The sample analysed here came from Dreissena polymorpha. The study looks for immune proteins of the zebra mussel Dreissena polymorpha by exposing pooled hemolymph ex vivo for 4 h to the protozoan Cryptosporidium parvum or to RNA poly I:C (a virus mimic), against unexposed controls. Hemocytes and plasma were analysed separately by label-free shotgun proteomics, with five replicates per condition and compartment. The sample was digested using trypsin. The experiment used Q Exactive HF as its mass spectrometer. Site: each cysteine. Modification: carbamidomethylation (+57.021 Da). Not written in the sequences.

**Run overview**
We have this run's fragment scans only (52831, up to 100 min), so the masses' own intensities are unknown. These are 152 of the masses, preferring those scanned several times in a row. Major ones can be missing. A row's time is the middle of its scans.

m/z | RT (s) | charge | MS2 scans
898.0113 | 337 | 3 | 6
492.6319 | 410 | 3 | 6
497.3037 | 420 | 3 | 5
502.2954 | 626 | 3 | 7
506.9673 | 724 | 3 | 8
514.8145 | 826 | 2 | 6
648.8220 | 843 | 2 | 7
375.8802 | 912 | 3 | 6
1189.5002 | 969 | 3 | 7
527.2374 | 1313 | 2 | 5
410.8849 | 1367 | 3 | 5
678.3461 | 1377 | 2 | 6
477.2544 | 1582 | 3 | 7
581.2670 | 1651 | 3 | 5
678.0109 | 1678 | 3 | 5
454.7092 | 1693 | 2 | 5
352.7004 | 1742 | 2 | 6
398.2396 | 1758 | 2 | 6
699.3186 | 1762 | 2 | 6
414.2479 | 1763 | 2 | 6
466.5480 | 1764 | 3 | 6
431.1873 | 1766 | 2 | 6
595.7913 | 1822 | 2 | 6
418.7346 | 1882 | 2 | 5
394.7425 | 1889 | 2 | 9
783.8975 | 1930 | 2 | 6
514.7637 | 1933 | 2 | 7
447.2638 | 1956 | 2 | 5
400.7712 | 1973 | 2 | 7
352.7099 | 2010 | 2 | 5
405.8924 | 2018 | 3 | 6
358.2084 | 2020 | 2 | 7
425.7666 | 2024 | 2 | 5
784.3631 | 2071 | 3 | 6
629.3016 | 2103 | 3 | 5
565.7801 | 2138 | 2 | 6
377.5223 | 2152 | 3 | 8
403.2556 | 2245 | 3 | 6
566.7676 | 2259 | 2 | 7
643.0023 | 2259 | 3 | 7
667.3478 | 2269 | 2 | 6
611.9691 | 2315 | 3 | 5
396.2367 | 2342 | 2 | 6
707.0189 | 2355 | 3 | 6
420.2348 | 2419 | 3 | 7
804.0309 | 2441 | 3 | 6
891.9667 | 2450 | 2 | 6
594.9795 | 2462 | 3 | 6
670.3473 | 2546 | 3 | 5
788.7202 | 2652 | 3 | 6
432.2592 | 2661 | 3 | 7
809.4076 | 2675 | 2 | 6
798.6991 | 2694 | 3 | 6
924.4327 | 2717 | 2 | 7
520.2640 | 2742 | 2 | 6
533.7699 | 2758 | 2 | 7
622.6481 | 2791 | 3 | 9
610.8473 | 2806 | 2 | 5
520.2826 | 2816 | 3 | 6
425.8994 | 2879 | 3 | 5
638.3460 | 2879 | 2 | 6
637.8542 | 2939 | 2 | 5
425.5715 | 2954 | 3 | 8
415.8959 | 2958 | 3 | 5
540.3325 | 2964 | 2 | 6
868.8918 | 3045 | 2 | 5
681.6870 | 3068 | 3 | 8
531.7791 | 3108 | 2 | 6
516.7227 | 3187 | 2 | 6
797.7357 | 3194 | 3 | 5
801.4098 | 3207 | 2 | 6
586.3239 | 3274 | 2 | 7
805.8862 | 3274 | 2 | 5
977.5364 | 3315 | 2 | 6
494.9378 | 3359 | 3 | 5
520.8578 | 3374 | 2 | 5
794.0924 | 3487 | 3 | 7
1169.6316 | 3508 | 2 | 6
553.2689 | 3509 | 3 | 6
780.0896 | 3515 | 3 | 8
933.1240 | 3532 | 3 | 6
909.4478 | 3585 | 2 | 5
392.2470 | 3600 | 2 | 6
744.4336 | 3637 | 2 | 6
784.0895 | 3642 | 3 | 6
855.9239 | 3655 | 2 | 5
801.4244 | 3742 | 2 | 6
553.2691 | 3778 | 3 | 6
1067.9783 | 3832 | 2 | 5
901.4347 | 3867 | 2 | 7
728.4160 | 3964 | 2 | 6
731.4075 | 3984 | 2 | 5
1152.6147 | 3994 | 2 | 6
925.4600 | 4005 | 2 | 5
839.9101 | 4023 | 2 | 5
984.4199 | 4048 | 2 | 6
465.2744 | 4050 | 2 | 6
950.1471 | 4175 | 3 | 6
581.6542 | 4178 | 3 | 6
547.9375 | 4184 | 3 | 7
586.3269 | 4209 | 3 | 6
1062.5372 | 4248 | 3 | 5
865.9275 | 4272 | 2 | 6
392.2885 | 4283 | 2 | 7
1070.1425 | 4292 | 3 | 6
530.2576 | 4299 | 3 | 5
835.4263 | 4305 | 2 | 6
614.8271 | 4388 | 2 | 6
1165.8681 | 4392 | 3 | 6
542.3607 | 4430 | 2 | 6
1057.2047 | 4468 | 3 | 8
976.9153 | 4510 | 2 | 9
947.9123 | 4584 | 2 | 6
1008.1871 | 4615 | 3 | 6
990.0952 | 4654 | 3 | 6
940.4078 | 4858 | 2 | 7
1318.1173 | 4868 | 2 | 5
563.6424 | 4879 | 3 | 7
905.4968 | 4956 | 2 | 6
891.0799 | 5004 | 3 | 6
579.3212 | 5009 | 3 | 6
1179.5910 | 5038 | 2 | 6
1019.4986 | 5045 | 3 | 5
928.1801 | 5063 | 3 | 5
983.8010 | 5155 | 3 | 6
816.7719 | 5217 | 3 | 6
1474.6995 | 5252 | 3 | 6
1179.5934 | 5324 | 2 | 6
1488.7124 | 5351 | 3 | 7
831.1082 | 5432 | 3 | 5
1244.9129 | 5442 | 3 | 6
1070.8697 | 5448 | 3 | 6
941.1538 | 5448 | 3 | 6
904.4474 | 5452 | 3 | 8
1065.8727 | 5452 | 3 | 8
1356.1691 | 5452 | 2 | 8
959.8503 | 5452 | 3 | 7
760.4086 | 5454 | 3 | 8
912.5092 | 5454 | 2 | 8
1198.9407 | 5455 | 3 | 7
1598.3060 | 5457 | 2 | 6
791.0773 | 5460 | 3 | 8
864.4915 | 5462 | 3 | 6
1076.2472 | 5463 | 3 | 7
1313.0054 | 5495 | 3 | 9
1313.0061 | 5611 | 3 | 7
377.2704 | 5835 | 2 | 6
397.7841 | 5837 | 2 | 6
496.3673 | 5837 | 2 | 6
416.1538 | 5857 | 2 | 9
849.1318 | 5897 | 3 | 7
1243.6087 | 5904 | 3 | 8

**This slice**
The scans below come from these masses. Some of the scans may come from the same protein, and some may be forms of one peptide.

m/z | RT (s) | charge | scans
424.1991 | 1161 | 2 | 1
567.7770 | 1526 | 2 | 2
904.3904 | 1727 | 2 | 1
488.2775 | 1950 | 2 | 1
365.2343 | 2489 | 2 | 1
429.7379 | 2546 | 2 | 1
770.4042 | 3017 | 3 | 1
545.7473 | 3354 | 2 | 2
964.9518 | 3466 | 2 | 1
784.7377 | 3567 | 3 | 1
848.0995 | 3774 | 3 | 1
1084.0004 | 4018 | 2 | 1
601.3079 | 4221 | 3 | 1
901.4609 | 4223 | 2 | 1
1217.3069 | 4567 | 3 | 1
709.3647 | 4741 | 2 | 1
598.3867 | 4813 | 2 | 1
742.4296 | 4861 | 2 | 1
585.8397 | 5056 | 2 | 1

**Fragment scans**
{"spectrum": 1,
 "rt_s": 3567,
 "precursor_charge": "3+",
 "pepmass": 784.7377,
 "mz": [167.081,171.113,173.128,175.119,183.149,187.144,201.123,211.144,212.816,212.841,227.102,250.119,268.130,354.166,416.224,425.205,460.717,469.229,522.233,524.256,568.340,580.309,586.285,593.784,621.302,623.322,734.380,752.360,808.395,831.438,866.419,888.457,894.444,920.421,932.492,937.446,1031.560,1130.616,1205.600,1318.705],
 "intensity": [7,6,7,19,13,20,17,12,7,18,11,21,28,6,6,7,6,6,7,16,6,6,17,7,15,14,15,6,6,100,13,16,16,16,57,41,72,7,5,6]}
Best candidate: SK[Carbamyl]HQVENAPSTVVTPLVEMSR, probability 85%
Peaks accounted for:
173.128: internal-TV-CO
175.119: y1
183.149: internal-PL-CO
201.123: internal-TV
211.144: internal-PL
416.224: y7^2
460.717: b8-NH3^2
469.229: b8^2
522.233: y4
524.256: b4
621.302: y5
623.322: b5
734.380: y6
752.360: b6
831.438: y7
866.419: b7
920.421: b8-NH3
932.492: y8
937.446: b8
1031.560: y9
1130.616: y10
1318.705: y12

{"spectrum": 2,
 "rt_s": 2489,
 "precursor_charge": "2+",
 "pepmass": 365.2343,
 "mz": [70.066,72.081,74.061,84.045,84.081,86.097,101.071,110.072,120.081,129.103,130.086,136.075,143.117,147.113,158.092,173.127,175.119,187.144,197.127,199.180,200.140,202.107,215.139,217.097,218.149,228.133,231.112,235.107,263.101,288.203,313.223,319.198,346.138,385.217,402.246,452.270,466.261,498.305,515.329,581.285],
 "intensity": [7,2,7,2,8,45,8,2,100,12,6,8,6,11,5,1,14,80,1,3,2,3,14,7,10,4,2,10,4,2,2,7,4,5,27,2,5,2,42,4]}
Best candidate: TLIGGIR, probability 95%
Peaks accounted for:
74.061: a1
86.097: immonium L/I
158.092: y1-NH3
175.119: y1
187.144: a2
197.127: b2-H2O
215.139: b2
228.133: internal-IGG
288.203: y2
385.217: y4-NH3
402.246: y4
498.305: y5-NH3
515.329: y5

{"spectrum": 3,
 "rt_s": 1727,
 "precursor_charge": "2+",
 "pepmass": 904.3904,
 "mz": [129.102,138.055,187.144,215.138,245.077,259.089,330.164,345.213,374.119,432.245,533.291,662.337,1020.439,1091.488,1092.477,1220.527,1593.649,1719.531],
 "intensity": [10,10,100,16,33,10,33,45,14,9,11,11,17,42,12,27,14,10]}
Best candidate: TLDEEEADNEETSPTK, probability 99%
Peaks accounted for:
129.102: y1-H2O
187.144: a2
215.138: b2
245.077: internal-DE
330.164: b3
345.213: y3
374.119: internal-DEE
432.245: y4
533.291: y5
662.337: y6
1020.439: y9
1091.488: y10
1220.527: y11
1593.649: y14

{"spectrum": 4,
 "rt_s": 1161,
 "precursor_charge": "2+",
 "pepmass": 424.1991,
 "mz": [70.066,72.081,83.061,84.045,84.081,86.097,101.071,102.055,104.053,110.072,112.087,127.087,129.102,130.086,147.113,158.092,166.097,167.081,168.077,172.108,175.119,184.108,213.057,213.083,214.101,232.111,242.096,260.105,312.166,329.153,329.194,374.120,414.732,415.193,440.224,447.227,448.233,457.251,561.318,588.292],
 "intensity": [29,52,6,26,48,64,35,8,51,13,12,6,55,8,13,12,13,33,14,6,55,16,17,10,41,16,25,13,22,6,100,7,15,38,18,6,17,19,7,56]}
Best candidate: QMMQPGR, probability 95%
Peaks accounted for:
70.066: immonium P
84.045: immonium Q-NH3
101.071: a1
104.053: immonium M
112.087: immonium R-NH3
158.092: y1-NH3
175.119: y1
232.111: a2
242.096: b2-H2O
260.105: b2
312.166: y3-NH3
329.194: y3
374.120: b3-NH3
415.193: precursor-H2O^2
440.224: y4-NH3
457.251: y4
588.292: y5

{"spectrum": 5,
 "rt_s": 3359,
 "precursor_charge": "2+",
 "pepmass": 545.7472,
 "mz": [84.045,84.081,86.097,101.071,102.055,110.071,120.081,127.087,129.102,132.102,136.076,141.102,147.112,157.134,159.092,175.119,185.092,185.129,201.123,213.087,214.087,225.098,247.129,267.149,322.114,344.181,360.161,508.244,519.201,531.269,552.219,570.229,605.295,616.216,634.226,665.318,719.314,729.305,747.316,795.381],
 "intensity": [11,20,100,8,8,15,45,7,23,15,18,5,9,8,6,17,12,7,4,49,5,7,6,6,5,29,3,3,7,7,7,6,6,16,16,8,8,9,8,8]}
Best candidate: FM[Oxidation]DHSIPDL, probability 98%
Peaks accounted for:
86.097: immonium L/I
110.071: immonium H
120.081: immonium F
132.102: y1
185.092: internal-PD-CO
201.123: internal-SI
213.087: internal-PD
225.098: internal-HS
247.129: y2
344.181: y3
570.229: b5-CH4SO
616.216: b5-H2O
634.226: b5
719.314: a6
729.305: b6-H2O
747.316: b6

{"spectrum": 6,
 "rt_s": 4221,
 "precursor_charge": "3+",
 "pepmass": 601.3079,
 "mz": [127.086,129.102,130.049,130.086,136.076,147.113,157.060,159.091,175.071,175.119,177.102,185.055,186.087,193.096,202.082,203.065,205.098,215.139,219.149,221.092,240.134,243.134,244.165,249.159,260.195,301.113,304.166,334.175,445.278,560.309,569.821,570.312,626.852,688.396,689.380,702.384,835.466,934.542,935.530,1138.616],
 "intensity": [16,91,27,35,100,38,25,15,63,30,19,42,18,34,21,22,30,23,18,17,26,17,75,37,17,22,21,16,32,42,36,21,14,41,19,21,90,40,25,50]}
Best candidate: DSQGYIGFVFKDGQIK, probability 99%
Peaks accounted for:
129.102: y1-H2O
130.086: y1-NH3
136.076: immonium Y
147.113: y1
175.071: a2
177.102: internal-GF-CO
185.055: b2-H2O
186.087: internal-QG
193.096: internal-GY-CO
203.065: b2
205.098: internal-GF
221.092: internal-GY
260.195: y2
301.113: internal-DGQ
304.166: internal-GFV
334.175: internal-GYI
445.278: y4
560.309: y5
569.821: y10^2
688.396: y6
835.466: y7
934.542: y8
1138.616: y10

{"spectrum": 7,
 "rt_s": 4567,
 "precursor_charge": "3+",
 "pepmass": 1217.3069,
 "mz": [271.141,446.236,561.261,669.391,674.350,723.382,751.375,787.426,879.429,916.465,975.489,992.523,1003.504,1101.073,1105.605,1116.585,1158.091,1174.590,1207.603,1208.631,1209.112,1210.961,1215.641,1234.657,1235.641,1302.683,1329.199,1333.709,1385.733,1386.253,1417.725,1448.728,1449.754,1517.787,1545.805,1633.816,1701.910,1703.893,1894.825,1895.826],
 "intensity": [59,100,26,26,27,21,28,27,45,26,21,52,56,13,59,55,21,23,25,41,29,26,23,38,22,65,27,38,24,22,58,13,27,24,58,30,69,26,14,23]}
Best candidate: NGVLTEHQLIEVN[Deamidated]GQNTVGVKDSVISEIIDSSPR picked at isotope +1, probability 80%; NGVLTEHQLIEVNGQNTVGVKDSVISEIIDSSPR picked at isotope +2, probability 10%
Peaks accounted for (top candidate):
271.141: b3
446.236: y4
561.261: y5
674.350: y6
723.382: a7
751.375: b7
787.426: y7
879.429: b8
916.465: y8
975.489: b9-NH3
992.523: b9
1003.504: y9
1101.073: y21^2
1105.605: b10
1116.585: y10
1208.631: b23-H2O^2
1209.112: b23-NH3^2
1210.961: precursor-H2O^3
1215.641: y11
1234.657: b11
1302.683: y12
1329.199: y25^2
1333.709: b12
1385.733: y26^2
1417.725: y13
1448.728: b13
1449.754: y27^2
1545.805: y14
1633.816: b15
1701.910: y16

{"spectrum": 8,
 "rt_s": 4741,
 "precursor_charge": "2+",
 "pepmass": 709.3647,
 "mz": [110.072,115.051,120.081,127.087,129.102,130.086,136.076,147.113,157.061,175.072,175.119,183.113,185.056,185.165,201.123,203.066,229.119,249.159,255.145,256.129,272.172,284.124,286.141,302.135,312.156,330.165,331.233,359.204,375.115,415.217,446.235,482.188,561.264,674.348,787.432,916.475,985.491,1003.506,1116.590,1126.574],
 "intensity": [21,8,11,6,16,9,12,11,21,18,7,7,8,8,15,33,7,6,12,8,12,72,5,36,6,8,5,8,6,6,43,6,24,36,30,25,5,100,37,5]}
Best candidate: DSVISEIIDSSPR, probability 99%
Peaks accounted for:
175.072: a2
175.119: y1
183.113: internal-IS-H2O
185.056: b2-H2O
201.123: internal-IS
203.066: b2
229.119: internal-ID
255.145: y2-NH3
272.172: y2
284.124: b3-H2O
302.135: b3
312.156: internal-ISE-H2O
330.165: internal-ISE
359.204: y3
415.217: b4
446.235: y4
561.264: y5
674.348: y6
787.432: y7
916.475: y8
985.491: y9-H2O
1003.506: y9
1116.590: y10

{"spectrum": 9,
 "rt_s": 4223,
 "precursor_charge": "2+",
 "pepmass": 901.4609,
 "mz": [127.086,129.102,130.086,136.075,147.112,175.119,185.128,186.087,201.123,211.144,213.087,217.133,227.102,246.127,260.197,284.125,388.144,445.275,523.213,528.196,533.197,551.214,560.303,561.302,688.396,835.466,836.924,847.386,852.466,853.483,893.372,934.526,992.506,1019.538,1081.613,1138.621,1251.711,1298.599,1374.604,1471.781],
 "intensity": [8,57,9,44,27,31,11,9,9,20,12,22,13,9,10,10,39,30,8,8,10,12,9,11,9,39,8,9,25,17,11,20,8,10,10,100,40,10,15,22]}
Same neutral mass as scan 6, at another charge and at about the same time. The peaks in common include that scan's y1, y2, y4, y5, y6, y7, y8 and y10.
Best candidate: DSQGYIGFVFKDGQIK, probability 99%
Peaks accounted for:
129.102: y1-H2O
130.086: y1-NH3
136.075: immonium Y
147.112: y1
186.087: internal-QG
260.197: y2
388.144: b4
445.275: y4
523.213: a5
533.197: b5-H2O
551.214: b5
560.303: y5
561.302: y10-NH3^2
688.396: y6
835.466: y7
934.526: y8
1081.613: y9
1138.621: y10
1251.711: y11
1471.781: y13

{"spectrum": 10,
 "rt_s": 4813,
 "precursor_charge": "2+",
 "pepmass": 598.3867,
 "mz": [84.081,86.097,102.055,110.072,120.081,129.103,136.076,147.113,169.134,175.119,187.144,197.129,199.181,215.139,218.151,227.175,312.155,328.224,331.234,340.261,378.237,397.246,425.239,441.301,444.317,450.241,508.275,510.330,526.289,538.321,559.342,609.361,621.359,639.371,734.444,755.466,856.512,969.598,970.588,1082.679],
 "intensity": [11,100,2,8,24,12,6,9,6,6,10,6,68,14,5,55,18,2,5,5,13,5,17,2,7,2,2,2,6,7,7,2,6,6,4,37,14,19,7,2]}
Best candidate: ILLTPVDLLAK, probability 99%
Peaks accounted for:
84.081: immonium K-NH3
86.097: immonium L/I
129.103: y1-H2O
147.113: y1
169.134: internal-PV-CO
187.144: internal-LT-CO
197.129: internal-PV
199.181: a2
215.139: internal-LT
218.151: y2
227.175: b2
312.155: internal-PVD
328.224: internal-LLT
331.234: y3
340.261: b3
378.237: y7^2
425.239: internal-PVDL
444.317: y4
538.321: internal-PVDLL
559.342: y5
609.361: internal-PVDLLA
734.444: b7-H2O
755.466: y7
856.512: y8
969.598: y9
1082.679: y10

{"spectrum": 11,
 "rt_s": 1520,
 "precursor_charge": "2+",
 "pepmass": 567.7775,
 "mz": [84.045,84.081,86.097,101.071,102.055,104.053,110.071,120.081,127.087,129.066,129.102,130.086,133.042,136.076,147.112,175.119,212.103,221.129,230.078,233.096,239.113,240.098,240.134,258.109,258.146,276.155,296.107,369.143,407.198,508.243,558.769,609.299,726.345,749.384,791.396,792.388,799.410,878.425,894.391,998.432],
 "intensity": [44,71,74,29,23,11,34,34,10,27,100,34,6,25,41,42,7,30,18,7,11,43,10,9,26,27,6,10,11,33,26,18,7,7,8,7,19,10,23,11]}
Best candidate: QQEQITMEK, probability 99%
Peaks accounted for:
84.045: immonium E-H2O
84.081: immonium K-NH3
86.097: immonium L/I
101.071: a1
102.055: immonium E
104.053: immonium M
129.102: y1-H2O
130.086: y1-NH3
147.112: y1
233.096: internal-TM
239.113: b2-H2O
240.098: b2-NH3
258.109: internal-QE
258.146: y2-H2O
276.155: y2
369.143: b3-NH3
407.198: y3
508.243: y4
558.769: precursor-H2O^2
609.299: b5-H2O
749.384: y6
878.425: y7

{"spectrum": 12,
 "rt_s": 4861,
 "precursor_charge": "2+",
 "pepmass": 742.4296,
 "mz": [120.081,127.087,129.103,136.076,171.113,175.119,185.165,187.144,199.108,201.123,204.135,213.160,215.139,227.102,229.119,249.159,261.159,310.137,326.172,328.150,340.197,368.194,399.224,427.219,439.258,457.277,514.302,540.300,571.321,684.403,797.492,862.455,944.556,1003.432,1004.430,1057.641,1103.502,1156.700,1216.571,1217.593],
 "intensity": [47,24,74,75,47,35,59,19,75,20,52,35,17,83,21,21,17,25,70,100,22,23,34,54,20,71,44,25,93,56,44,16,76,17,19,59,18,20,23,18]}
Best candidate: TPEVLFLLGGPGVGK, probability 99%
Peaks accounted for:
120.081: immonium F
129.103: y1-H2O
171.113: a2
185.165: internal-VL-CO
199.108: b2
201.123: internal-EV-CO
204.135: y2
213.160: internal-VL
227.102: internal-PE
229.119: internal-EV
261.159: internal-LF
310.137: b3-H2O
326.172: internal-PEV
328.150: b3
399.224: a4
427.219: b4
439.258: internal-PEVL
457.277: y5
514.302: y6
540.300: b5
571.321: y7
684.403: y8
797.492: y9
944.556: y10
1057.641: y11
1156.700: y12

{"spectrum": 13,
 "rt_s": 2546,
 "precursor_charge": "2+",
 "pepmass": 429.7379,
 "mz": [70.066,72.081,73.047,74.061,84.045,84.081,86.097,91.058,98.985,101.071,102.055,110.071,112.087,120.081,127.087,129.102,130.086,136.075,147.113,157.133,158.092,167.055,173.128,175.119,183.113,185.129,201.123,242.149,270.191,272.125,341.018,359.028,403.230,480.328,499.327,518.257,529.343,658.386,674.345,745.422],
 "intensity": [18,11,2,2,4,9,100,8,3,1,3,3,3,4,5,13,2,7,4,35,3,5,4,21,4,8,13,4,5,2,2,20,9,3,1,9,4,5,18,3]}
Best candidate: ALGVDIDR, probability 99%
Peaks accounted for:
72.081: immonium V
86.097: immonium L/I
112.087: immonium R-NH3
157.133: a2
158.092: y1-NH3
175.119: y1
185.129: b2
242.149: b3
272.125: internal-GVD
403.230: y3
518.257: y4
674.345: y6

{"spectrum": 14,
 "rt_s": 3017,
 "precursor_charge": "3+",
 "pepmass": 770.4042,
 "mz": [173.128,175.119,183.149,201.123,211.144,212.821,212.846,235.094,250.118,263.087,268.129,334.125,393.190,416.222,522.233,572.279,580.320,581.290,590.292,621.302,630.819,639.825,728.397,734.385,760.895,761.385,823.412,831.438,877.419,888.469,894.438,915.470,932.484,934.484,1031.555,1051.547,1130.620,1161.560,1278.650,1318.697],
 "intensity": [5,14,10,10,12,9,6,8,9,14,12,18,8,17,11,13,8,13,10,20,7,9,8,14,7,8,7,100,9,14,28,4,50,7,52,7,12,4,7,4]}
Compared with scan 1, this peptide measures about 43.00 Da lighter. Shared peaks include scan 1's y5, y6, y7, y7^2, y8, y9, y10 and y12. Moved by the same mass: scan 1's b5 to 580.320, b7 to 823.412, b8 to 894.438.
Best candidate: SKHQVENAPSTVVTPLVEMSR, probability 99%
Peaks accounted for:
173.128: internal-TV-CO
175.119: y1
183.149: internal-PL-CO
201.123: internal-TV
211.144: internal-PL
393.190: y3
416.222: y7^2
522.233: y4
580.320: b5
581.290: b11-H2O^2
590.292: b11^2
621.302: y5
630.819: b12-H2O^2
639.825: b12^2
734.385: y6
823.412: b7
831.438: y7
877.419: b8-NH3
894.438: b8
932.484: y8
1031.555: y9
1130.620: y10
1161.560: b11-H2O
1278.650: b12
1318.697: y12

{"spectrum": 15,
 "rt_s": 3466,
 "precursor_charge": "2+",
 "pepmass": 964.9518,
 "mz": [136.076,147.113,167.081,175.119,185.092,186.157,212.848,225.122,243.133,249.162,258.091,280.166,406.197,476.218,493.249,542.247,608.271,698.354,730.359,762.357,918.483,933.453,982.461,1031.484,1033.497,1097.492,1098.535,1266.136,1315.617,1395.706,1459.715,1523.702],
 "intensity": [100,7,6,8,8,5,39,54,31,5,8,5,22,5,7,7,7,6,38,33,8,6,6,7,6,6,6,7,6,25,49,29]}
Best candidate: [Acetyl]-SLYPSLEDM[Oxidation]KVDQM[Oxidation]AK, probability 90%
Peaks accounted for:
136.076: immonium Y
147.113: y1
167.081: internal-PS-H2O
185.092: internal-PS
225.122: b2-H2O
243.133: b2
406.197: b3
476.218: y4-NH3
493.249: y4
542.247: internal-PSLED
608.271: y5
730.359: y13-CH4SO^2
762.357: y13^2
982.461: y8
1033.497: y9-CH4SO
1097.492: y9
1459.715: y13-CH4SO
1523.702: y13

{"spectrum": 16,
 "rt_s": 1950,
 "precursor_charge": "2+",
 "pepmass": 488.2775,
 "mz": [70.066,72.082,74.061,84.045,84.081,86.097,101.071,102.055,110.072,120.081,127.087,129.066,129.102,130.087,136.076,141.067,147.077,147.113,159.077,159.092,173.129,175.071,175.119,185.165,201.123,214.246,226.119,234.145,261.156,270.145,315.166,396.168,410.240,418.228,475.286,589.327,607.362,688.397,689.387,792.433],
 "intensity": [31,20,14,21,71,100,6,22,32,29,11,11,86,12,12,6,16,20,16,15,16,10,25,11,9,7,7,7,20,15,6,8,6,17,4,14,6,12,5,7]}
Best candidate: SSLVNTINK, probability 99%
Peaks accounted for:
72.082: immonium V
74.061: immonium T
84.081: immonium K-NH3
86.097: immonium L/I
129.102: y1-H2O
130.087: y1-NH3
147.077: a2
147.113: y1
175.071: b2
261.156: y2
270.145: b3-H2O
315.166: internal-VNT
475.286: y4
589.327: y5
688.397: y6

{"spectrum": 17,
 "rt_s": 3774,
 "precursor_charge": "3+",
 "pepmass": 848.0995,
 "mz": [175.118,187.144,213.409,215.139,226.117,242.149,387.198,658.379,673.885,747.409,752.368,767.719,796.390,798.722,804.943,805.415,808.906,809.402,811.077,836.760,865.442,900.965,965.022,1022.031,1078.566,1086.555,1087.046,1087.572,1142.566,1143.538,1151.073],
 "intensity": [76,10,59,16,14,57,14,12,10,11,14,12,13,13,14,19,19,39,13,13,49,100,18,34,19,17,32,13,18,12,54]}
Best candidate: IQEENKAILTEITELCNRPDR, probability 99%
Peaks accounted for:
175.118: y1
187.144: internal-LT-CO
215.139: internal-LT
242.149: b2
387.198: y3
752.368: y12^2
767.719: y19^3
796.390: b7-NH3
808.906: y13^2
865.442: y14^2
900.965: y15^2
965.022: y16^2
1022.031: y17^2
1078.566: b18^2
1086.555: y18^2
1142.566: y19-NH3^2
1143.538: y9-NH3
1151.073: y19^2

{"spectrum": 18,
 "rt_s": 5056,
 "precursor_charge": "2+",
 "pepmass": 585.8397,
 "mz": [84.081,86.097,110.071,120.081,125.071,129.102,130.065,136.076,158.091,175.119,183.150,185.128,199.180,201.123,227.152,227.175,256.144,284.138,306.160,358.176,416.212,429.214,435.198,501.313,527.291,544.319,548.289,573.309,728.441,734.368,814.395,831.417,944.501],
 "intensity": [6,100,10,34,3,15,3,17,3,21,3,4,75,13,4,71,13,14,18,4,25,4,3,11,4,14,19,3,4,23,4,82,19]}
Best candidate: LLLPWLEMR, probability 99%
Peaks accounted for:
86.097: immonium L/I
158.091: y1-NH3
175.119: y1
199.180: a2
227.175: b2
256.144: internal-PW-CO
284.138: internal-PW
306.160: y2
416.212: y6^2
429.214: internal-WLE
435.198: y3
548.289: y4
734.368: y5
814.395: y6-NH3
831.417: y6
944.501: y7

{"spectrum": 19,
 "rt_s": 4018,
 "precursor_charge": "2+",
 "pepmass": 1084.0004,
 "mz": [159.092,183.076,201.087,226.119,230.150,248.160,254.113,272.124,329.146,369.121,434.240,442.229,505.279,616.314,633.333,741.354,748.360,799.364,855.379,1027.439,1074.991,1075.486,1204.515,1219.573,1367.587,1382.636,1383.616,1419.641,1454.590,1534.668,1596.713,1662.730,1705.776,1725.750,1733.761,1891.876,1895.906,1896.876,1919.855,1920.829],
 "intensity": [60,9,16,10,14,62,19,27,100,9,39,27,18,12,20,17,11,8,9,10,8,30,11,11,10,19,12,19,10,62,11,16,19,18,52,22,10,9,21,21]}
Best candidate: [Acetyl]-ASAGIEDVYAREDDQAWTK, probability 99%
Peaks accounted for:
159.092: immonium W
183.076: b2-H2O
201.087: b2
230.150: y2-H2O
248.160: y2
254.113: b3-H2O
272.124: b3
329.146: b4
434.240: y3
442.229: b5
505.279: y4
616.314: y5-NH3
633.333: y5
741.354: y12^2
748.360: y6
1074.991: precursor-H2O^2
1075.486: precursor-NH3^2
1219.573: y10
1382.636: y11
1419.641: b13
1534.668: b14
1596.713: y13
1662.730: b15
1705.776: a16
1733.761: b16
1919.855: b17

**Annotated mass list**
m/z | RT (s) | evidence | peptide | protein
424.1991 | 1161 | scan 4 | QMMQPGR | Uncharacterized protein (A0A9D4J5U4)
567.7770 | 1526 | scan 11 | QQEQITMEK | Uncharacterized protein (A0A9D4J5U4)
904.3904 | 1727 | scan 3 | TLDEEEADNEETSPTK | Uncharacterized protein (A0A9D4N345)
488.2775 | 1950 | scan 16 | SSLVNTINK | Uncharacterized protein (A0A9D4J5U4)
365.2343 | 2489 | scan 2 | TLIGGIR | Glucose-methanol-choline oxidoreductase N-terminal domain-containing protein (A0A9D4BAI2)
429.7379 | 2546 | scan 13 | ALGVDIDR | Glucose-methanol-choline oxidoreductase N-terminal domain-containing protein (A0A9D4BAI2)
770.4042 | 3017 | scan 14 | SKHQVENAPSTVVTPLVEMSR | Uncharacterized protein (A0A9D4J5U4)
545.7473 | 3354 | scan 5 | FM[Oxidation]DHSIPDL | PDZ domain-containing protein (A0A9D3Y9V6)
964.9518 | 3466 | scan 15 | [Acetyl]-SLYPSLEDM[Oxidation]KVDQM[Oxidation]AK | PDZ domain-containing protein (A0A9D3Y9V6)
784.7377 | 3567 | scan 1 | SK[Carbamyl]HQVENAPSTVVTPLVEMSR | Uncharacterized protein (A0A9D4J5U4)
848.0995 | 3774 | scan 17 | IQEENKAILTEITELCNRPDR | Uncharacterized protein (A0A9D4J5U4)
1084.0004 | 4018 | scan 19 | [Acetyl]-ASAGIEDVYAREDDQAWTK | Uncharacterized protein (A0A9D4J5U4)
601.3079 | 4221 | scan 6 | DSQGYIGFVFKDGQIK | PDZ domain-containing protein (A0A9D3Y9V6)
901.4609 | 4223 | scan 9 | DSQGYIGFVFKDGQIK | PDZ domain-containing protein (A0A9D3Y9V6)
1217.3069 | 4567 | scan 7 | NGVLTEHQLIEVN[Deamidated]GQNTVGVKDSVISEIIDSSPR picked at isotope +1 (uncertain) | PDZ domain-containing protein (A0A9D3Y9V6)
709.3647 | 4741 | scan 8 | DSVISEIIDSSPR | PDZ domain-containing protein (A0A9D3Y9V6)
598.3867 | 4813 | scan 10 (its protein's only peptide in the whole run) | ILLTPVDLLAK | NADPH:adrenodoxin oxidoreductase, mitochondrial (A0A9D4RBG0) (rests on one peptide)
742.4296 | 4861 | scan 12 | TPEVLFLLGGPGVGK | Uncharacterized protein (A0A9D4J5U4)
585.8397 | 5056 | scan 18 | LLLPWLEMR | Clathrin heavy chain (A0A9D4N2J7)

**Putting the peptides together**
- Scans 1, 4, 11, 12, 14, 16, 17 and 19: 7 peptides of Uncharacterized protein (DPMN_154559, A0A9D4J5U4). These scans cover residues 2-41, 43-66, 243-251 and 300-327 of its 370 residues.
- Scans 2 and 13: 2 peptides of Glucose-methanol-choline oxidoreductase N-terminal domain-containing protein (DPMN_082833, A0A9D4BAI2). These scans cover residues 469-475 and 488-495 of its 598 residues.
- Scans 5, 6, 7, 8, 9 and 15: 5 peptides of PDZ domain-containing protein (DPMN_083918, A0A9D3Y9V6). These scans cover residues 2-17, 204-219, 230-263 and 290-298 of its 298 residues.